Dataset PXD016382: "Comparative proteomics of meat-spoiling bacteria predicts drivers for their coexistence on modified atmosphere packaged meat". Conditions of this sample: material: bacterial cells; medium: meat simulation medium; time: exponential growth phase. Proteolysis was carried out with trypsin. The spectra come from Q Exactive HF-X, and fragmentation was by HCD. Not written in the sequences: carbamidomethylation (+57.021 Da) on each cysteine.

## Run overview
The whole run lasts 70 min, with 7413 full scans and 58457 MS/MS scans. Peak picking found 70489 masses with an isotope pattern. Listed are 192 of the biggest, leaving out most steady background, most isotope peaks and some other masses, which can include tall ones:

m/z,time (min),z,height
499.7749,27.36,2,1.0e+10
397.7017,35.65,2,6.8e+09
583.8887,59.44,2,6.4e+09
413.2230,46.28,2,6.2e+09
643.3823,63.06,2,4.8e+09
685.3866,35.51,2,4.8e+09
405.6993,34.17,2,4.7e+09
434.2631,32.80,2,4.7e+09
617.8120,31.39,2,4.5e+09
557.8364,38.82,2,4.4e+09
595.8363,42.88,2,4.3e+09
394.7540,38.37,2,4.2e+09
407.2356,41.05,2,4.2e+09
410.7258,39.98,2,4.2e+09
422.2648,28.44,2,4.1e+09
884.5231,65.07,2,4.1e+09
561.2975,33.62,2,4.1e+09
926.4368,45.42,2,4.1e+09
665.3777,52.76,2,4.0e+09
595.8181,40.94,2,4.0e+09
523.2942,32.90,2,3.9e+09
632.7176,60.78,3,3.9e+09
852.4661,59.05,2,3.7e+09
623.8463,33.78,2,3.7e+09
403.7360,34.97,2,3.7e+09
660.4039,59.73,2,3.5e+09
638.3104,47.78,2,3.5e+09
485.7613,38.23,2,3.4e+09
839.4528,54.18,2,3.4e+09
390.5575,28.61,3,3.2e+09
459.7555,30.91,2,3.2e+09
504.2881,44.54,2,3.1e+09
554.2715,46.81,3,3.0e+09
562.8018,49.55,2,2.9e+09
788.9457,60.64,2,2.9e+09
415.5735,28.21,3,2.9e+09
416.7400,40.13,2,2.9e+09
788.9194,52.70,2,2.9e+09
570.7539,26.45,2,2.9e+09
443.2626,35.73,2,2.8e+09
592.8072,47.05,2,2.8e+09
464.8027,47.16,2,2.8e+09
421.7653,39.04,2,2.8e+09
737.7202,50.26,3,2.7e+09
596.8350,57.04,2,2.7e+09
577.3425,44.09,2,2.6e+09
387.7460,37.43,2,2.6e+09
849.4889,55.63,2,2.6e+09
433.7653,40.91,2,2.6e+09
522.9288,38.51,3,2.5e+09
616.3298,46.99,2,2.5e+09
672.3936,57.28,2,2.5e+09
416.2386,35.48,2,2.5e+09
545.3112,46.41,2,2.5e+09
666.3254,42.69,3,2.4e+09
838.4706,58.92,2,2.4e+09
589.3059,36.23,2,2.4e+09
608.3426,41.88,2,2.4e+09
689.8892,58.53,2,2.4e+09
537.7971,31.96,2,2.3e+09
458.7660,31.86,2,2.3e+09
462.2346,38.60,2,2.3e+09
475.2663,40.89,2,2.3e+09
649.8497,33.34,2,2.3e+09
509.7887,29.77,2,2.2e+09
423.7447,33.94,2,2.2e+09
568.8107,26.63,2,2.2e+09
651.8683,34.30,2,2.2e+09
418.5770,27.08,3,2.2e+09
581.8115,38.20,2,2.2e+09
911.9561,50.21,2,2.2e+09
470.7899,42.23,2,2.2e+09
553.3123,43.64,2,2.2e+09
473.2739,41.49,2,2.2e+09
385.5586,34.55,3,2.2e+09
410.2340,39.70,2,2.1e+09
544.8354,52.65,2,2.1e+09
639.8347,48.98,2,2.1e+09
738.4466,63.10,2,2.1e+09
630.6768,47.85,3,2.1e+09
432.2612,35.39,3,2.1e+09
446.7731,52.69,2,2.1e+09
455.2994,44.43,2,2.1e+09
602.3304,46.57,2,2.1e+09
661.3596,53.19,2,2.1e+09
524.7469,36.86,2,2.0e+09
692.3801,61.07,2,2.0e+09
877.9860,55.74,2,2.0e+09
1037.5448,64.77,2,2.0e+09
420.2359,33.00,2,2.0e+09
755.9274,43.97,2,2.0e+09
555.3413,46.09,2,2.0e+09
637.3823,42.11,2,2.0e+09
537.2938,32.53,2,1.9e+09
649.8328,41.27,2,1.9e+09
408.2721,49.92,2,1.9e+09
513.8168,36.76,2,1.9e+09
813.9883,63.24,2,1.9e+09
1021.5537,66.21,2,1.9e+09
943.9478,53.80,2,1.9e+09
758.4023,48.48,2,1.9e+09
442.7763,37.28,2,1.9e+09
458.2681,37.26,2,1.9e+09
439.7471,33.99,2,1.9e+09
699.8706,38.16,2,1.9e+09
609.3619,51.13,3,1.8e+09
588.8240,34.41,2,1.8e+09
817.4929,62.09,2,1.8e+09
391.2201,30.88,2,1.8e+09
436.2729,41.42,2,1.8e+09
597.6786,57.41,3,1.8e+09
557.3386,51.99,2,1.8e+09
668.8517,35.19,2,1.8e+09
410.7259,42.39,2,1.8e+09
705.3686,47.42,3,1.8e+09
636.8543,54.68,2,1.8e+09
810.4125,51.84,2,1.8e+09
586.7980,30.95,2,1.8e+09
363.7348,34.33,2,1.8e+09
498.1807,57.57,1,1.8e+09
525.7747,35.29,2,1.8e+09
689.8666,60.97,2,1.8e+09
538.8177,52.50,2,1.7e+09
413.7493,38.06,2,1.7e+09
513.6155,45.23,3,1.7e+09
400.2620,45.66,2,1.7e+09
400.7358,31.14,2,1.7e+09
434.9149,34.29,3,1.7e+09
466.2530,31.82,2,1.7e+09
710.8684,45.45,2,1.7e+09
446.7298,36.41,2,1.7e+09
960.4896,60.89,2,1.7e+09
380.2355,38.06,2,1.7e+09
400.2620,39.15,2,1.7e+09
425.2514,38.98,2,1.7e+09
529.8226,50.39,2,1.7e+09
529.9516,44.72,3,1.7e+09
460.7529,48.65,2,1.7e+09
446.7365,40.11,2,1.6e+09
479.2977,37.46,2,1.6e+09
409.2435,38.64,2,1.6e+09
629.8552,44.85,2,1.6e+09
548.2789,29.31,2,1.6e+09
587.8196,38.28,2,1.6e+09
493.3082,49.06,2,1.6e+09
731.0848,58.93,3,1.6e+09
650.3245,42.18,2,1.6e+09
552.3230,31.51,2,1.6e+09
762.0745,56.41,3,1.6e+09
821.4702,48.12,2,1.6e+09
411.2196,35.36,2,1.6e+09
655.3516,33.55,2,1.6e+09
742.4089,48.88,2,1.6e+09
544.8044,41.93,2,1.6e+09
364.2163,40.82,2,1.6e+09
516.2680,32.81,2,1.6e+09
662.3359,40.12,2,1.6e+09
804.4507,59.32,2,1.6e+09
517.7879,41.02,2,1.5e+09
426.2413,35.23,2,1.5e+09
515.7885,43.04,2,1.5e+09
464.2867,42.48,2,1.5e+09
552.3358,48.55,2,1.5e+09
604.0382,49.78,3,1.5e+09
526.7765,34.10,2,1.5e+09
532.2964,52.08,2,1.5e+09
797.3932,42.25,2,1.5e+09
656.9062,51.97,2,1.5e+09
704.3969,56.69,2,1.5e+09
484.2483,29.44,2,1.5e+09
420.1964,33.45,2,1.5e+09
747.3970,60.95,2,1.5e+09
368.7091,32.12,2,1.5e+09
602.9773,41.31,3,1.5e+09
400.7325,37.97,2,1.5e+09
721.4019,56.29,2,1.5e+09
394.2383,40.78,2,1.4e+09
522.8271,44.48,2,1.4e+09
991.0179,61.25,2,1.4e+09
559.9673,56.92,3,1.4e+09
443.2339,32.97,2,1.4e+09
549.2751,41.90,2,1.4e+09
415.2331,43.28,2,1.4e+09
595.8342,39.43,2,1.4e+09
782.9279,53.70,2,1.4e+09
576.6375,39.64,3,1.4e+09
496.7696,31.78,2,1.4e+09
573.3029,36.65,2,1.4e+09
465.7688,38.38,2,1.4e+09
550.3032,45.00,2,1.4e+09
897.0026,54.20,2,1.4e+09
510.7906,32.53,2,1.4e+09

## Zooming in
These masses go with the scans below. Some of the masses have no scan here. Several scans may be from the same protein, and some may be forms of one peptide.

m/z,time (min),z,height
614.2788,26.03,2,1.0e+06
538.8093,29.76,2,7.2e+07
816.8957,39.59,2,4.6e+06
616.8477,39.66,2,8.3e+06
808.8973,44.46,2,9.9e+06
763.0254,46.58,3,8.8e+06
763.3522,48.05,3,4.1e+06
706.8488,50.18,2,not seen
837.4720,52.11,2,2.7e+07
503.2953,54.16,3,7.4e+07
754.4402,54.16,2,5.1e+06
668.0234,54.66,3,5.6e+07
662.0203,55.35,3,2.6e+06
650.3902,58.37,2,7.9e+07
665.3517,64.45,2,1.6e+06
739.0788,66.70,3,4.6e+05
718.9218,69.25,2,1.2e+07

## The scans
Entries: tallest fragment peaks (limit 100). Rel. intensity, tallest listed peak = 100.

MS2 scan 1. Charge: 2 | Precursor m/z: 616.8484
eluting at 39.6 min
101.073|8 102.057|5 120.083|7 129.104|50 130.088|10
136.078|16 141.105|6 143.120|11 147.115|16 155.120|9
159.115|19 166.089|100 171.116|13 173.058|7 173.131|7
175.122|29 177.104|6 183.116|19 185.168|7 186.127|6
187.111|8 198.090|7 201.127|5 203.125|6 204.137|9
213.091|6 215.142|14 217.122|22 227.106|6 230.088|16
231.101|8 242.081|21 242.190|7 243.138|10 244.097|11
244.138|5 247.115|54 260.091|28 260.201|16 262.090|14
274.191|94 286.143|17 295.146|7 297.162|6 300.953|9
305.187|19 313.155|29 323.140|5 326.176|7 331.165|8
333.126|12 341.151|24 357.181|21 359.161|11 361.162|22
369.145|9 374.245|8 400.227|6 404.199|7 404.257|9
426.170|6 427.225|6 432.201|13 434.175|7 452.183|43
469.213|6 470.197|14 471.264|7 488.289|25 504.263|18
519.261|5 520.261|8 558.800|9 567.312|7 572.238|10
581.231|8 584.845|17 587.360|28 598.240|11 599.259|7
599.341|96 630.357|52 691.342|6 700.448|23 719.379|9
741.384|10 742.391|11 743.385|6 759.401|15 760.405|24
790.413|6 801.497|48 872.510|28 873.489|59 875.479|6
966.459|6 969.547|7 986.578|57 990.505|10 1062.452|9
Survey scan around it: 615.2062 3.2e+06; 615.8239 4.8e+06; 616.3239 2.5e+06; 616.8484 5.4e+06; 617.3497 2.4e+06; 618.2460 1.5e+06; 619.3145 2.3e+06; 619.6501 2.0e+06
Assignment: VM(ox)NATLVNNLK
Confidence: 99%
Source protein: DNA topoisomerase 4 subunit A (parC, A0A1D2L5Y2)
Peak labels:
129.10  y1-H2O
130.09  y1-NH3
147.12  y1
183.12  b2-CH4SO
242.19  y2-H2O
247.12  b2
260.20  y2
297.16  b3-CH4SO
333.13  internal M(ox)NA
361.16  b3
374.25  y3
400.23  internal NATL
432.20  b4
434.18  internal M(ox)NAT
471.26  y4-NH3
488.29  y4
558.80  y10-NH3++
567.31  y10++
584.85  precursor-CH4SO++
587.36  y5
700.45  y6
801.50  y7
969.55  y9-NH3
986.58  y9
Looks chimeric with: GDSVLEPEVTGK (2+), giving b2 173.06, y2 204.14, b3 260.09, y3 305.19, b4 359.16, y4 404.26, y6 630.36, y7 759.40

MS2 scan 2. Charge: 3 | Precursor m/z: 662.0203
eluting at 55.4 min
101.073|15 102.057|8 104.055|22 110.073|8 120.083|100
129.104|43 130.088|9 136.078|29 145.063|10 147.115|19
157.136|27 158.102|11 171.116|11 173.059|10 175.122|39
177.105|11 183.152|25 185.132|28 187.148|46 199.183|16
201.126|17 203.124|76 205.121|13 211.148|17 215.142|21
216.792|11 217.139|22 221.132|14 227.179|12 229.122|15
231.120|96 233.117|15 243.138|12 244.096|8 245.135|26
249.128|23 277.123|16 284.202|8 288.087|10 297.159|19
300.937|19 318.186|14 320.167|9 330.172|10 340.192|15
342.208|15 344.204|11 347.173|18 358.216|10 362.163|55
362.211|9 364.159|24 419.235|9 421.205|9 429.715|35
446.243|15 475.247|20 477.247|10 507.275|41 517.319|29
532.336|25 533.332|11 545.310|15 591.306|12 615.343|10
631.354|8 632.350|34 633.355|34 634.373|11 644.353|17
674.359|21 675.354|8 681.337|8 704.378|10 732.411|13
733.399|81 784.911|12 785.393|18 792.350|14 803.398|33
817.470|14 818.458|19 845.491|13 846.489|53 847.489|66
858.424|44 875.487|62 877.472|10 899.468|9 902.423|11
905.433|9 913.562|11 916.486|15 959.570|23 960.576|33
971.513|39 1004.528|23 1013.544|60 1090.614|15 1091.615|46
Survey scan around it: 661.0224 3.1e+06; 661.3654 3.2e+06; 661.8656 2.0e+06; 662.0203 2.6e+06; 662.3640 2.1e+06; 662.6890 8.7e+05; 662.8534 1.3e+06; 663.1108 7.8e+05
Assignment: PIHDGIQD(-h2o)LPLEEVVGDR
Confidence: 55%
Other possibilities: PIHD(-h2o)GIQDLPLEEVVGDR [30%]
Localization is not certain.
Source protein: DNA topoisomerase 4 subunit A (parC, A0A1D2L5Y2)
Peak labels (top candidate):
101.07  Q immonium
102.06  E immonium
110.07  H immonium
175.12  y1
183.15  a2
211.15  b2
347.17  y3
421.21  b8-NH3++
429.72  b8++
446.24  y4
507.28  y9++
545.31  y5
674.36  y6
785.39  y7-H2O
803.40  y7
858.42  b8
899.47  y8-NH3
916.49  y8
971.51  b9
1013.54  y9

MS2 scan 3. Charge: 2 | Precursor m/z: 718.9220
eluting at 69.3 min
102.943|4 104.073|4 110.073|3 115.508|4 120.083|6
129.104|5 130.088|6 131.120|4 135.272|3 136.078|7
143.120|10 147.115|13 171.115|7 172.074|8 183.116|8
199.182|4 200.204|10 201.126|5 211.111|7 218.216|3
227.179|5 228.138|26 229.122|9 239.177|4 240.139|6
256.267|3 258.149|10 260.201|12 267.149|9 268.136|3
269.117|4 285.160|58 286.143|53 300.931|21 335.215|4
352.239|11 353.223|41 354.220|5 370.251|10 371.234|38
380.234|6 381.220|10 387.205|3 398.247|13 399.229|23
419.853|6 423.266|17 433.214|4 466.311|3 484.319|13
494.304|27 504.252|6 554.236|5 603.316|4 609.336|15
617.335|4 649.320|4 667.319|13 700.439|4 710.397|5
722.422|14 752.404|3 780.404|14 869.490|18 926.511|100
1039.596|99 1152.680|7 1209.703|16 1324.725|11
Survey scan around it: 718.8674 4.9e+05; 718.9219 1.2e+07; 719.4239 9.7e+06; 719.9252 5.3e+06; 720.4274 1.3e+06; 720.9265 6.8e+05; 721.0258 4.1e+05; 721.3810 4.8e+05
Assignment: LNGILGFIDAYIK
Confidence: 99%
Source protein: DNA topoisomerase 4 subunit A (parC, A0A1D2L5Y2)
Peak labels:
120.08  F immonium
129.10  y1-H2O
130.09  y1-NH3
136.08  Y immonium
143.12  internal GI-CO
147.12  y1
171.12  internal GI
172.07  internal NG
199.18  internal IL-CO
201.13  internal ID-CO
211.11  b2-NH3
227.18  internal IL
228.14  b2
229.12  internal ID
260.20  y2
267.15  b3-H2O
268.14  b3-NH3
285.16  b3
370.25  a4
380.23  b4-H2O
381.22  b4-NH3
398.25  b4
423.27  y3
433.21  internal GFID
494.30  y4
609.34  y5
722.42  y6
869.49  y7
926.51  y8
1039.60  y9
1152.68  y10
1209.70  y11

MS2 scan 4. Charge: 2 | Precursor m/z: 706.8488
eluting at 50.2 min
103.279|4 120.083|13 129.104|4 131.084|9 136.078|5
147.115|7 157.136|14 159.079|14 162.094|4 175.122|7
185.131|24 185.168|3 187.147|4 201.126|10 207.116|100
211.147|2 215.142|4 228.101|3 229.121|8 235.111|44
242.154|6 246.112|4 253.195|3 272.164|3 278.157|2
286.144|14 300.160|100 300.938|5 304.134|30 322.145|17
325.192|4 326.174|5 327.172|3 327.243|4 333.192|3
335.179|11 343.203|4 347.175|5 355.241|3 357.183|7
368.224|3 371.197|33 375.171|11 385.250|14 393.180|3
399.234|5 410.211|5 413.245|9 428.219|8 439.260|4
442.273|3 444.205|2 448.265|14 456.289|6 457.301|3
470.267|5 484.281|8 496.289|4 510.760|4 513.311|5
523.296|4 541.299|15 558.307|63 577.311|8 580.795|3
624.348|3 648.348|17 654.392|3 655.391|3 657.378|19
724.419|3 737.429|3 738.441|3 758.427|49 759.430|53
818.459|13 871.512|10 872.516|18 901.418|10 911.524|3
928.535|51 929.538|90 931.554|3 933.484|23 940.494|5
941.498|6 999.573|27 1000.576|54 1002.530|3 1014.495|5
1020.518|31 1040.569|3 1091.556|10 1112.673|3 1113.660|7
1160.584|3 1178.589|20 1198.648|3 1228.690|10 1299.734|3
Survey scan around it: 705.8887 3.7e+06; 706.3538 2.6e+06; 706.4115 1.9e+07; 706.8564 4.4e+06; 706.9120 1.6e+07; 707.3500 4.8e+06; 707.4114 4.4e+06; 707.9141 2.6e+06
Assignment: SFSASN(deam)GIAELGMK
Confidence: 99%
Source protein: DNA topoisomerase 4 subunit A (parC, A0A1D2L5Y2)
Peak labels:
120.08  F immonium
129.10  y1-H2O
147.12  y1
207.12  a2
228.10  internal SAS-H2O
235.11  b2
242.15  internal GIA
246.11  internal SAS
278.16  y2
286.14  internal N(deam)GI
300.16  internal ELG
304.13  b3-H2O
322.15  b3
335.18  y3
357.18  internal N(deam)GIA
371.20  internal GIAE
375.17  b4-H2O
393.18  b4
448.27  y4
510.76  y10++
577.31  y5
580.80  y12-H2O++
648.35  y6
818.46  y8
933.48  y9
1020.52  y10
1091.56  y11
1160.58  y12-H2O
1178.59  y12

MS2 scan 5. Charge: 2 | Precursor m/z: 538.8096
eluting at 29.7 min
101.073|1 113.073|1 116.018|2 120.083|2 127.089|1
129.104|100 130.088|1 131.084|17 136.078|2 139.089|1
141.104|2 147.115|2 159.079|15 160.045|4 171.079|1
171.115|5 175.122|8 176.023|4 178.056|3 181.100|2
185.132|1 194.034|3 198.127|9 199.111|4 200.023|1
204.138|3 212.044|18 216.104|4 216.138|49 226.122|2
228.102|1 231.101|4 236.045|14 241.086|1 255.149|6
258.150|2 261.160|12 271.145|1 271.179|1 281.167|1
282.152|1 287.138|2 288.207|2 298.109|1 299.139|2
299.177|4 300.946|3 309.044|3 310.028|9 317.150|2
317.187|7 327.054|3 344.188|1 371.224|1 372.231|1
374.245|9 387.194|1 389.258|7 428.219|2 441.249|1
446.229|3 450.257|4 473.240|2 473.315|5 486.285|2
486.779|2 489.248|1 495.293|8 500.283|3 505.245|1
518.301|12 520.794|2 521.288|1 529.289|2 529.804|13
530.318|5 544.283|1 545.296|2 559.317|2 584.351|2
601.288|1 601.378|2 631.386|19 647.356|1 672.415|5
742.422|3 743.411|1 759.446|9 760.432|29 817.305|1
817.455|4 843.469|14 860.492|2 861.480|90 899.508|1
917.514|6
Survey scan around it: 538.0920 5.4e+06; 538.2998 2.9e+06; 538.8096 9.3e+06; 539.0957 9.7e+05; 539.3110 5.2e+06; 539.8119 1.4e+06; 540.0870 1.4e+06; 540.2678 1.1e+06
Assignment: SKTEIETIR
Confidence: 99%
Source protein: DNA topoisomerase 4 subunit A (parC, A0A1D2L5Y2)
Peak labels:
175.12  y1
198.13  b2-H2O
199.11  b2-NH3
216.14  b2
231.10  internal TE
271.18  y2-NH3
288.21  y2
299.18  b3-H2O
317.19  b3
344.19  internal TEI
372.23  y3-NH3
389.26  y3
428.22  b4-H2O
446.23  b4
486.29  y8-H2O++
486.78  y8-NH3++
495.29  y8++
518.30  y4
529.80  precursor-H2O++
559.32  b5
631.39  y5
742.42  y6-H2O
743.41  y6-NH3
760.43  y6
843.47  y7-H2O
861.48  y7

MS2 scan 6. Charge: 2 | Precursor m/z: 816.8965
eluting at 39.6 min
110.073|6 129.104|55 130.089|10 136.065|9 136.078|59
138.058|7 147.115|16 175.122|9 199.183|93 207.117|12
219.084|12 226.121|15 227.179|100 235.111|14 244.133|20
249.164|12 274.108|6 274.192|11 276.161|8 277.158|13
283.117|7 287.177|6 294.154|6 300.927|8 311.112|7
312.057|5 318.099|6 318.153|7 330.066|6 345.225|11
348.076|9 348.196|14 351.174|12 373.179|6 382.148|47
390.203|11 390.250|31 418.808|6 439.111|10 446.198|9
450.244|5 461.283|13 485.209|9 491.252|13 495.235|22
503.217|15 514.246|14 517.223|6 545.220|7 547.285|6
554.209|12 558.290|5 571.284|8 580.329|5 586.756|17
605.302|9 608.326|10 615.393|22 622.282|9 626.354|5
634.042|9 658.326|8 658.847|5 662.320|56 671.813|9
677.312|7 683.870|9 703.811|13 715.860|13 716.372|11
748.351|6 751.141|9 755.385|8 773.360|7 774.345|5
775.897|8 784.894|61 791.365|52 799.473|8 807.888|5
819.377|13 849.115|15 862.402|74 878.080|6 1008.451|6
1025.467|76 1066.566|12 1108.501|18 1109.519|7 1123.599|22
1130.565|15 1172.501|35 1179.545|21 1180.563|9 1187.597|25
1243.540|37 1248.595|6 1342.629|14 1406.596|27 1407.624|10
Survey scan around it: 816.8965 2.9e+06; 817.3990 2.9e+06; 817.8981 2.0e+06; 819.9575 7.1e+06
Assignment: ILYAM(ox)YAEGNTNEK
Confidence: 99%
Source protein: DNA topoisomerase 4 subunit A (parC, A0A1D2L5Y2)
Peak labels:
129.10  y1-H2O
130.09  y1-NH3
136.08  Y immonium
147.12  y1
199.18  a2
207.12  internal YA-CO
219.08  internal AM(ox)
227.18  b2
235.11  internal YA
249.16  internal LY-CO
276.16  y2
277.16  internal LY
283.12  internal M(ox)Y-CO
311.11  internal M(ox)Y
348.20  internal LYA
373.18  y3-NH3
382.15  internal YAM(ox)
390.20  y3
461.28  b4
491.25  y4
495.24  internal LYAM(ox)
586.76  y10++
605.30  y5
608.33  b5
622.28  y11++
662.32  y6
671.81  y12-CH4SO++
703.81  y12++
773.36  y7-H2O
774.35  y7-NH3
784.89  precursor-CH4SO++
791.37  y7
807.89  precursor-H2O++
862.40  y8
1008.45  y9-NH3
1025.47  y9
1108.50  y10-CH4SO
1172.50  y10
1179.55  y11-CH4SO
1243.54  y11
1406.60  y12

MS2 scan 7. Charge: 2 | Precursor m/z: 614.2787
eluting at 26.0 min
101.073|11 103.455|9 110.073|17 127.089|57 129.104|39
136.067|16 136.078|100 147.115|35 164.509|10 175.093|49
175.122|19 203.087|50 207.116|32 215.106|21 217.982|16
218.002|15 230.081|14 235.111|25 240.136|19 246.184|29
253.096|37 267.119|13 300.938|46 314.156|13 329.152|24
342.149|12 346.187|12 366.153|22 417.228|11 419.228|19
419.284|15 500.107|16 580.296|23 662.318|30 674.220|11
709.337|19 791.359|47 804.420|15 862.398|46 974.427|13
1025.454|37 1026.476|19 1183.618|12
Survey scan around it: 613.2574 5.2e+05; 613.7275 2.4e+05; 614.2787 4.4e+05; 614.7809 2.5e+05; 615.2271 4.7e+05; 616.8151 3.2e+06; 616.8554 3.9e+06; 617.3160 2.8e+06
Compared with scan 6, the neutral mass is about 405.24 Da lighter. The peaks in common include that scan's y1, y6, y7, y8 and y9. Moved by the same mass: that scan's b5 to 203.09 (b2 here).
Assignment: AMYAEGNTNEK
Confidence: 99%
Source protein: DNA topoisomerase 4 subunit A (parC, A0A1D2L5Y2)
Peak labels:
129.10  y1-H2O
136.08  Y immonium
147.12  y1
175.09  a2
203.09  b2
366.15  b3
662.32  y6
791.36  y7
862.40  y8
1025.45  y9

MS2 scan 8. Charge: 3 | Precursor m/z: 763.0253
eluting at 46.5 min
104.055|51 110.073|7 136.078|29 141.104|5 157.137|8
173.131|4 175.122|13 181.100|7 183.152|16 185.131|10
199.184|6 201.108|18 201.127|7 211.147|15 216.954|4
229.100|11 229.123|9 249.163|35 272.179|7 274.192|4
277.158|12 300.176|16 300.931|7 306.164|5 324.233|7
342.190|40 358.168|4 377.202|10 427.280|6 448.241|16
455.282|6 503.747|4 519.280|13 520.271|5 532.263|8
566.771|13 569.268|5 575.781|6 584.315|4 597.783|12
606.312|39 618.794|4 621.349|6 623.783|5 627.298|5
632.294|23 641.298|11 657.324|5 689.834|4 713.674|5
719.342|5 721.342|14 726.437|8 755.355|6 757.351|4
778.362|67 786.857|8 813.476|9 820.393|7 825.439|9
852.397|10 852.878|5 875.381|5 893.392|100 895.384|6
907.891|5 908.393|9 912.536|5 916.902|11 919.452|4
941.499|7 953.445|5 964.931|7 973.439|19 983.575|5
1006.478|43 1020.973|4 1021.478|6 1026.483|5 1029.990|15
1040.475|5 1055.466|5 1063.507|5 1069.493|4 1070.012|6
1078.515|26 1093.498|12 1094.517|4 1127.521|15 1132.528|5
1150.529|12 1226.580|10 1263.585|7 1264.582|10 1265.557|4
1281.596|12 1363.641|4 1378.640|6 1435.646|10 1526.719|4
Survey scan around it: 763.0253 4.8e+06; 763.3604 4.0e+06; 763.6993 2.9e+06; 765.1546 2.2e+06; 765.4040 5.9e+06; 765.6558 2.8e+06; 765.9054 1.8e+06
Assignment: MPLIEMHGNNGSIDGDSAAAMR
Confidence: 99%
Source protein: DNA topoisomerase 4 subunit A (parC, A0A1D2L5Y2)
Peak labels:
104.06  M immonium
110.07  H immonium
173.13  internal SI-CO
175.12  y1
183.15  internal PL-CO
201.11  a2
201.13  internal SI
211.15  internal PL
229.10  b2
229.12  internal ID
306.16  y2
324.23  internal PLI
342.19  b3
377.20  y3
427.28  a4
448.24  y4
455.28  b4
503.75  y10++
519.28  y5
566.77  y12-H2O++
569.27  b10++
584.32  b5
597.78  b11++
606.31  y6
623.78  y13-H2O++
632.29  b12-H2O++
641.30  b12++
719.34  y21+++
721.34  y7
755.36  b14++
757.35  precursor-NH3+++
778.36  y8
786.86  y16++
875.38  y9-H2O
893.39  y9
907.89  y18-H2O++
908.39  y18-NH3++
916.90  y18++
964.93  y19-NH3++
973.44  y19++
1006.48  y10
1020.97  y20-H2O++
1021.48  y20-NH3++
1029.99  y20++
1070.01  y21-NH3++
1078.52  y21++
1093.50  y11
1132.53  y12-H2O
1150.53  y12
1263.59  b12-H2O
1264.58  y13
1281.60  b12
1435.65  y15

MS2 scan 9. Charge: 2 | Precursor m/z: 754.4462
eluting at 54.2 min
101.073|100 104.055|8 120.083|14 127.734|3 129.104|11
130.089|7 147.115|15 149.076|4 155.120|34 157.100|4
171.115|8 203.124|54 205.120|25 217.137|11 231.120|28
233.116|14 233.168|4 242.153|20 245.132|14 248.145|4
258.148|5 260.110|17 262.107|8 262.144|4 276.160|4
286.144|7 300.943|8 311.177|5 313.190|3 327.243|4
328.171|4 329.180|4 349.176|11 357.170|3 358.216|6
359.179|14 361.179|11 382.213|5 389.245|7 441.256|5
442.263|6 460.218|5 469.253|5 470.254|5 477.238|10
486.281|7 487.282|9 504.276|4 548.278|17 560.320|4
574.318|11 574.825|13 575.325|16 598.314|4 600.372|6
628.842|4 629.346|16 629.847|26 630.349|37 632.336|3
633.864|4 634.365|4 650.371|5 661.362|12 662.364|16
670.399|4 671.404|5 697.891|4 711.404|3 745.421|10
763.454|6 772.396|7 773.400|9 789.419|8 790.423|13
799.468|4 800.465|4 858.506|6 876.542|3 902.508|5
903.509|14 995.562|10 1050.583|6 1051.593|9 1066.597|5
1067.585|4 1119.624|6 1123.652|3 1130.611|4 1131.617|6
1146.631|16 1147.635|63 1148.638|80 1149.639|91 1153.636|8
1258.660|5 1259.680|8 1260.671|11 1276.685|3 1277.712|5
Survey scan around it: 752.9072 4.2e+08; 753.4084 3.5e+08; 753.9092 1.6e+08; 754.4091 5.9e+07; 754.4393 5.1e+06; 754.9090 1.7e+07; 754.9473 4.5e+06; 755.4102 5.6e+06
Assignment: LGALSAHLLQDLEK
Confidence: 90%
Source protein: DNA topoisomerase 4 subunit A (parC, A0A1D2L5Y2)
Peak labels:
101.07  Q immonium
129.10  y1-H2O
130.09  y1-NH3
147.12  y1
171.12  b2
242.15  b3
258.15  y2-H2O
276.16  y2
389.25  y3
504.28  y4
560.32  b11++
632.34  y5
633.86  y11++
634.37  y11++ iso1
650.37  b7
697.89  y13++
745.42  y6
763.45  b8
858.51  y7
876.54  b9
995.56  y8
1066.60  y9
1119.62  b11
1153.64  y10
Looks chimeric with: VMQPFLQLAQSDK (2+), giving b2 231.12, y2 262.14, y3 349.18, b3 359.18, y4 477.24, y5 548.28, y6 661.36, y7 789.42, y8 902.51, y10 1146.63

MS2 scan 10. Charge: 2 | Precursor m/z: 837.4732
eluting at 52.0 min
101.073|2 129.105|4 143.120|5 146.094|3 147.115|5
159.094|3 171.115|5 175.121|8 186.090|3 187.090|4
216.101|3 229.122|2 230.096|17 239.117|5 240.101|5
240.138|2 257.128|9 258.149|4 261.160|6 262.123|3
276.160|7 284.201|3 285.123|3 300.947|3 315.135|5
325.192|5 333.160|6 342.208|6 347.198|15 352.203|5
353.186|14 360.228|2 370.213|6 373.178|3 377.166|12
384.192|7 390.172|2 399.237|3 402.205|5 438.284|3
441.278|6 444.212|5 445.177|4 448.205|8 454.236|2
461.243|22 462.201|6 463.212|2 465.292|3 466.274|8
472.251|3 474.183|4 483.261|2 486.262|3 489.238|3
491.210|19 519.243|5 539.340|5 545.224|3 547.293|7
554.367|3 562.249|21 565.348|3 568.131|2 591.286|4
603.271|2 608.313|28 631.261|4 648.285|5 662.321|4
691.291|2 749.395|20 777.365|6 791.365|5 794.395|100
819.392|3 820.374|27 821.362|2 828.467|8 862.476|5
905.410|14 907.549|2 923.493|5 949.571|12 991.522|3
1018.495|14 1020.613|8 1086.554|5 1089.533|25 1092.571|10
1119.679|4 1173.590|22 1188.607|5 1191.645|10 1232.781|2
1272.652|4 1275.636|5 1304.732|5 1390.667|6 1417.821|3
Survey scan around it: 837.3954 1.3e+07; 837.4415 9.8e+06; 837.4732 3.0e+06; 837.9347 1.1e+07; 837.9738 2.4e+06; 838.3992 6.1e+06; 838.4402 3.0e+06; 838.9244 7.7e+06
Assignment: QQIIVTEIPYEVNK
Confidence: 99%
Source protein: DNA topoisomerase 4 subunit A (parC, A0A1D2L5Y2)
Peak labels:
101.07  a1
129.11  y1-H2O
147.12  y1
239.12  b2-H2O
240.10  b2-NH3
257.13  b2
261.16  y2
352.20  b3-H2O
353.19  b3-NH3
360.23  y3
370.21  b3
465.29  b4-H2O
466.27  b4-NH3
472.25  y4-NH3
565.35  b5-NH3
749.40  y6
828.47  precursor-H2O++
862.48  y7
907.55  b8-H2O
991.52  y8
1092.57  y9
1191.65  y10
1304.73  y11
1417.82  y12
Looks chimeric with: GLIDSVALNEDGSIDR (2+), giving b2 171.12, y1 175.12, b3 284.20, b5 486.26, y5 547.29, y6 662.32, y7 791.37, y8 905.41, y9 1018.50, y10 1089.53, y11 1188.61, y12 1275.64, y13 1390.67

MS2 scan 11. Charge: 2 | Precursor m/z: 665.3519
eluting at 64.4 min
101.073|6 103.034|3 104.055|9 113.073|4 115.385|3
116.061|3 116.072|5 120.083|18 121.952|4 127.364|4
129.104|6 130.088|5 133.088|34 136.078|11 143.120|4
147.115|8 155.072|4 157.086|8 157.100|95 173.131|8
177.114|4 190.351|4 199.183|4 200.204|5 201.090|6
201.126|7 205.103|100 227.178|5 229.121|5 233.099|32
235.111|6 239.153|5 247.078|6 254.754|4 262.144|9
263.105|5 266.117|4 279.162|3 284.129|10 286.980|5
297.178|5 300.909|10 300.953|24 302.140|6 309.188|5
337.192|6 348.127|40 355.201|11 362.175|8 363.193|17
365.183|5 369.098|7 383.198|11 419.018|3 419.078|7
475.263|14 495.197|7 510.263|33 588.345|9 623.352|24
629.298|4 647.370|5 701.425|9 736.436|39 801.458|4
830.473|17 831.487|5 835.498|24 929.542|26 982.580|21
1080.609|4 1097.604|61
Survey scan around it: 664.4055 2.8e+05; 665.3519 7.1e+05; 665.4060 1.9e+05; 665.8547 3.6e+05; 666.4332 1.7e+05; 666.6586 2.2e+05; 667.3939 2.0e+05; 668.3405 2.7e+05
Assignment: TMDFVLLFTDK
Confidence: 99%
Source protein: DNA topoisomerase 4 subunit A (parC, A0A1D2L5Y2)
Peak labels:
104.06  M immonium
120.08  F immonium
129.10  y1-H2O
130.09  y1-NH3
147.12  y1
199.18  internal LL-CO
205.10  a2
227.18  internal LL
233.10  b2
235.11  internal DF-CO
247.08  internal MD
262.14  y2
263.11  internal DF
348.13  b3
362.18  internal DFV
363.19  y3
475.26  internal DFVL
495.20  b4
510.26  y4
623.35  y5
736.44  y6
835.50  y7
982.58  y8
1097.60  y9

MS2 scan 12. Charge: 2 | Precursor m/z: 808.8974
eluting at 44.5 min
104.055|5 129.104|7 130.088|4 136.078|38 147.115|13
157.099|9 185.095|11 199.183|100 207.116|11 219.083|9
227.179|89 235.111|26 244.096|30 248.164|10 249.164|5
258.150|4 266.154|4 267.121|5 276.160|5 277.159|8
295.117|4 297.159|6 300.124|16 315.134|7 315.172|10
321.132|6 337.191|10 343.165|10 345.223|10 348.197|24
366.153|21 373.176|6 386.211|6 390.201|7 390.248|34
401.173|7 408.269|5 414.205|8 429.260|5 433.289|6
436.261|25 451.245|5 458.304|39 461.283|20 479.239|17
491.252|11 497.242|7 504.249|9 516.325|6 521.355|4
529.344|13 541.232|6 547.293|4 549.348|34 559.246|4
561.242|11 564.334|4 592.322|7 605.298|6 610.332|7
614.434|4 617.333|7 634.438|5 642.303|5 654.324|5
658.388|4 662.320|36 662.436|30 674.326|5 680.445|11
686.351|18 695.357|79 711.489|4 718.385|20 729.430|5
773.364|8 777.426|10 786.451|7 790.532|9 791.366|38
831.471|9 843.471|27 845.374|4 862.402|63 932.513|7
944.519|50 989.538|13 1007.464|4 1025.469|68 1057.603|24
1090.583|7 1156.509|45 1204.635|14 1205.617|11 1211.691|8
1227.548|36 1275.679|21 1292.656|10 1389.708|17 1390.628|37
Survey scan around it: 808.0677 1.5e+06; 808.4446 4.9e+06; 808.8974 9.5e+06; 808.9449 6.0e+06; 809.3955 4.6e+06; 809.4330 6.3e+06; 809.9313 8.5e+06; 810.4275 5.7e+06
Compared with scan 6, the neutral mass is about 16.00 Da lighter. Shared peaks include that scan's y2, y3, y4, y5, y6, y7, y8 and y9. Moved by the same mass: scan 6's b5 to 592.32, y10 to 1156.51, y11 to 1227.55.
Assignment: ILYAMYAEGNTNEK
Confidence: 99%
Source protein: DNA topoisomerase 4 subunit A (parC, A0A1D2L5Y2)
Peak labels:
104.06  M immonium
129.10  y1-H2O
130.09  y1-NH3
136.08  Y immonium
147.12  y1
199.18  a2
227.18  b2
258.15  y2-H2O
276.16  y2
348.20  internal LYA
366.15  internal YAM
373.18  y3-NH3
390.20  y3
390.25  b3
433.29  a4
461.28  b4
479.24  internal LYAM
491.25  y4
564.33  a5
592.32  b5
605.30  y5
662.32  y6
791.37  y7
845.37  y8-NH3
862.40  y8
1007.46  y9-H2O
1025.47  y9
1156.51  y10
1227.55  y11
Looks chimeric with: GDAVAM(ox)ITGGAEAPITK (2+), giving b3 244.10, y2 248.16, b4 343.17, b5 414.21, y4 458.30, y5 529.34, b6 561.24, y6 658.39, b7 674.33, y8 786.45, y9 843.47, y10 944.52, y11 1057.60, y12 1204.64, y13 1275.68

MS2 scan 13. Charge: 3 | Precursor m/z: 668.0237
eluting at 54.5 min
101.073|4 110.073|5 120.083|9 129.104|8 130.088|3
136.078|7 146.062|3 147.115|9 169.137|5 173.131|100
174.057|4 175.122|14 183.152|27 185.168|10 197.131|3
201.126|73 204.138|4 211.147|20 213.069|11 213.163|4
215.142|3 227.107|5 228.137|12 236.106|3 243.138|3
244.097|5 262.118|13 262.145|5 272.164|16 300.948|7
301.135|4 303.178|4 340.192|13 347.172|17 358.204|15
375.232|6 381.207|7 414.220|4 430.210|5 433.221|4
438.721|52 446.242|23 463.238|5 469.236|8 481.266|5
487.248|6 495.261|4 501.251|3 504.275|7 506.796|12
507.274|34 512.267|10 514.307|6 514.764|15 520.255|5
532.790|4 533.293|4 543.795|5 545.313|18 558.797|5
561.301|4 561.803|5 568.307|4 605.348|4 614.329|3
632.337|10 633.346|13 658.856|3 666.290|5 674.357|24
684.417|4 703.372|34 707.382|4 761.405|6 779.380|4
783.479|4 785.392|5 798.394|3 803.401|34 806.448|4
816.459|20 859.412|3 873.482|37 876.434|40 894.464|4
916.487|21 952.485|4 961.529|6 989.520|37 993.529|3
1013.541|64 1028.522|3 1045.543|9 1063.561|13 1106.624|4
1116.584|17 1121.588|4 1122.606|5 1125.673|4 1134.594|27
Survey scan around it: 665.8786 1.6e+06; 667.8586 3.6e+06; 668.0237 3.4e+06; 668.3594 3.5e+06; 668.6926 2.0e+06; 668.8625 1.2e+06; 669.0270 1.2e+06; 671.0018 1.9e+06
Assignment: PIHDGIQDLPLEEVVGDR
Confidence: 99%
Source protein: DNA topoisomerase 4 subunit A (parC, A0A1D2L5Y2)
Peak labels:
101.07  Q immonium
110.07  H immonium
175.12  y1
183.15  a2
211.15  b2
340.19  internal PLE
347.17  y3
381.21  b7++
430.21  b8-NH3++
438.72  b8++
446.24  y4
463.24  b4
469.24  internal PLEE
495.26  b9++
507.27  y9++
520.26  b5
543.80  b10++
545.31  y5
568.31  internal PLEEV
605.35  a6
633.35  b6
674.36  y6
761.41  b7
785.39  y7-H2O
803.40  y7
859.41  b8-NH3
876.43  b8
916.49  y8
961.53  a9
989.52  b9
1013.54  y9

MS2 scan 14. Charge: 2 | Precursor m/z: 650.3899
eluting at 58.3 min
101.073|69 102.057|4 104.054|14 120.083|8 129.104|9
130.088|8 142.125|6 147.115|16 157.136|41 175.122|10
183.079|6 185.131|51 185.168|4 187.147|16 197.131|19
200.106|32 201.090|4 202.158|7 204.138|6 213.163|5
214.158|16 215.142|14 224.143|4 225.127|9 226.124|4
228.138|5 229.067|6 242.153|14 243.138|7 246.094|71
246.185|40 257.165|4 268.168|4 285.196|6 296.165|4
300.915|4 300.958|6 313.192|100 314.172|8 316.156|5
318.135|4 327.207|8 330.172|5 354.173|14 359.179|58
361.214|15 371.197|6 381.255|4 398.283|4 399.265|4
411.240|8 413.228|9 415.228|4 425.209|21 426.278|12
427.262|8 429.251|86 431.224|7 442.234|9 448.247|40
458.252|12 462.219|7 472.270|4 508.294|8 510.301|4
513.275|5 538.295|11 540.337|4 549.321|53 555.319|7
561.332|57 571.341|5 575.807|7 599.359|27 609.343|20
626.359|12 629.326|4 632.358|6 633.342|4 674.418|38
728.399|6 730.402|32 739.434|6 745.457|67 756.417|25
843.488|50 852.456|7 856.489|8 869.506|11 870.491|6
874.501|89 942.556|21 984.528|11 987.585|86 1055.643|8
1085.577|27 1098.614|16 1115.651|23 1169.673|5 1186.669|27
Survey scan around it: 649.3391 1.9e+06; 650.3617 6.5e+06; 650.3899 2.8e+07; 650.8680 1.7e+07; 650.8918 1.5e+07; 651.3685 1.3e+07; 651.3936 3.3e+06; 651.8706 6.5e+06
Assignment: IAQLEAILSDVK
Confidence: 99%
Source protein: DNA topoisomerase 4 subunit A (parC, A0A1D2L5Y2)
Peak labels:
101.07  Q immonium
102.06  E immonium
129.10  y1-H2O
130.09  y1-NH3
147.12  y1
157.14  a2
183.08  internal EA-H2O
185.13  b2
200.11  internal AQ
201.09  internal EA
214.16  internal QL-CO
215.14  internal LE-CO
225.13  internal LE-H2O
242.15  internal QL
243.14  internal LE
246.19  y2
285.20  a3
296.17  b3-NH3
313.19  b3
316.16  internal LSD
361.21  y3
371.20  internal QLE
398.28  a4
426.28  b4
427.26  internal LEAI
431.22  y4-NH3
442.23  internal AQLE
448.25  y4
538.30  b5-NH3
549.32  y10-H2O++
555.32  b5
561.33  y5
626.36  b6
674.42  y6
745.46  y7
856.49  y8-H2O
874.50  y8
987.59  y9
1098.61  y10-NH3
1115.65  y10

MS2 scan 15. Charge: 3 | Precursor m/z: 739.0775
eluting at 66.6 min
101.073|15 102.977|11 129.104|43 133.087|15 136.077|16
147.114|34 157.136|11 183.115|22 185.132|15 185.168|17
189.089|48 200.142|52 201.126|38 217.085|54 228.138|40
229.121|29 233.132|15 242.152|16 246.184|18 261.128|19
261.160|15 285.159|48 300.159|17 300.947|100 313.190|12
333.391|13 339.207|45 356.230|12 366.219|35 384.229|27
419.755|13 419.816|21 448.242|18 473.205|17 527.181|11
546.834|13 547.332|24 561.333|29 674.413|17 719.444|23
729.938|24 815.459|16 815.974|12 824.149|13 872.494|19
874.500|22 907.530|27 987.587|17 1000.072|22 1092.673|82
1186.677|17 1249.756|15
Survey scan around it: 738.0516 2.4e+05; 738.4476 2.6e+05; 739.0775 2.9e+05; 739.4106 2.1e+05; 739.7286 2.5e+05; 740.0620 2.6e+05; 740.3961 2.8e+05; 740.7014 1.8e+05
Compared with scan 14, this peptide measures about 915.45 Da heavier. Shared peaks include scan 14's y1, y2, y4, y5, y6, y8 and y9.
Assignment: SEGQALSDKIAQLEAILSDVK
Confidence: 99%
Source protein: DNA topoisomerase 4 subunit A (parC, A0A1D2L5Y2)
Peak labels:
101.07  Q immonium
129.10  y1-H2O
147.11  y1
189.09  a2
217.09  b2
246.18  y2
313.19  internal QAL
448.24  y4
473.21  b5
561.33  y5
674.41  y6
815.46  y15++
874.50  y8
907.53  y17++
987.59  y9
1000.07  y19++
1186.68  y11

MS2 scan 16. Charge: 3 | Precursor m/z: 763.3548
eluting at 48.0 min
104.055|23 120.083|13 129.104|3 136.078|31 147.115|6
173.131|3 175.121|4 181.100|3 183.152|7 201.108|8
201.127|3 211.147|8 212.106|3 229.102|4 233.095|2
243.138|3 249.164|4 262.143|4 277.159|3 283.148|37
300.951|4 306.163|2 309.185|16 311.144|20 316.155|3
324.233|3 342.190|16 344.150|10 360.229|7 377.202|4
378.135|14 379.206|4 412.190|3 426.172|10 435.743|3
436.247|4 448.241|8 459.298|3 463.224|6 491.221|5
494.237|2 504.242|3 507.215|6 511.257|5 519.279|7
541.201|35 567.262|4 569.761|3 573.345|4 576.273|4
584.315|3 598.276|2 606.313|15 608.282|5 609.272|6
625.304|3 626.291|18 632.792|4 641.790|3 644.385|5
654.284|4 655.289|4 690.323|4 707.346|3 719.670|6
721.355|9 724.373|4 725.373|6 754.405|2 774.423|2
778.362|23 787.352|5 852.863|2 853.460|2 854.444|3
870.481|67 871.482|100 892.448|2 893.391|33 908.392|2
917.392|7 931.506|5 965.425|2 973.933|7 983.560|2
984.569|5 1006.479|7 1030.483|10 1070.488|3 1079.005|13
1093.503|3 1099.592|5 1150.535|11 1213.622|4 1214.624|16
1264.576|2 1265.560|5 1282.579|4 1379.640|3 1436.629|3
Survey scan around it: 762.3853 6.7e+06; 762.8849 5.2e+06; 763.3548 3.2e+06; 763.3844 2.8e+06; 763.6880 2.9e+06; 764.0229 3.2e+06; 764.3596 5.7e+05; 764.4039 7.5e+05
Compared with scan 8, the neutral mass is about 0.99 Da heavier. Recurring here: that scan's y4, y5, y6, y8, y9, y10, y11 and y12. Shifted by that mass, divided by the ion's charge: scan 8's b10++ to 569.76, b11++ to 598.28, b12 to 1282.58, b12++ to 641.79, y13 to 1265.56.
Assignment: MPLIEMHGNN(deam)GSIDGDSAAAMR
Confidence: 85%
Other possibilities: MPLIEMHGN(deam)NGSIDGDSAAAMR [15%]
Localization is not certain.
Source protein: DNA topoisomerase 4 subunit A (parC, A0A1D2L5Y2)
Peak labels (top candidate):
104.06  M immonium
175.12  y1
201.11  a2
229.10  b2
306.16  y2
316.16  internal SID
324.23  internal PLI
342.19  b3
377.20  y3
448.24  y4
519.28  y5
567.26  y12-NH3++
569.76  b10++
584.32  b5
598.28  b11++
606.31  y6
632.79  b12-H2O++
641.79  b12++
719.67  y21+++
778.36  y8
787.35  y16++
852.86  y17++
893.39  y9
908.39  y18-H2O++
917.39  y18++
965.43  y19-NH3++
973.93  y19++
1006.48  y10
1030.48  y20++
1070.49  y21-NH3++
1079.01  y21++
1093.50  y11
1150.54  y12
1264.58  b12-H2O
1265.56  y13
1282.58  b12
1436.63  y15

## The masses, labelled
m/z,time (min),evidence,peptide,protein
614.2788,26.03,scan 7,AMYAEGNTNEK,parC
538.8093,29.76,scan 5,SKTEIETIR,parC
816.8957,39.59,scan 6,ILYAM(ox)YAEGNTNEK,parC
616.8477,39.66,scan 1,VM(ox)NATLVNNLK,parC
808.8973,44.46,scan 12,ILYAMYAEGNTNEK,parC
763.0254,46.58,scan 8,MPLIEMHGNNGSIDGDSAAAMR,parC
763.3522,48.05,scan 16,MPLIEMHGNN(deam)GSIDGDSAAAMR (site uncertain),parC
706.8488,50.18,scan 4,SFSASN(deam)GIAELGMK,parC
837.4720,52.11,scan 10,QQIIVTEIPYEVNK,parC
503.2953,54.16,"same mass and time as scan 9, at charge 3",LGALSAHLLQDLEK,parC
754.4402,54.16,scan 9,LGALSAHLLQDLEK,parC
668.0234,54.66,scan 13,PIHDGIQDLPLEEVVGDR,parC
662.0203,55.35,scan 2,PIHDGIQD(-h2o)LPLEEVVGDR (site uncertain),parC
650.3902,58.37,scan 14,IAQLEAILSDVK,parC
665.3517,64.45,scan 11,TMDFVLLFTDK,parC
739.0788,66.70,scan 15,SEGQALSDKIAQLEAILSDVK,parC
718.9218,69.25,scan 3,LNGILGFIDAYIK,parC

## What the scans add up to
- Scans 1, 2, 3, 4, 5, 6, 7, 8, 9, 10, 11, 12, 13, 14, 15 and 16: 13 peptides of DNA topoisomerase 4 subunit A (parC, A0A1D2L5Y2). These scans cover residues 2-19, 47-60, 99-120, 126-139, 243-251, 255-268, 342-354, 440-471, 522-535 and 548-558 of its 809 residues.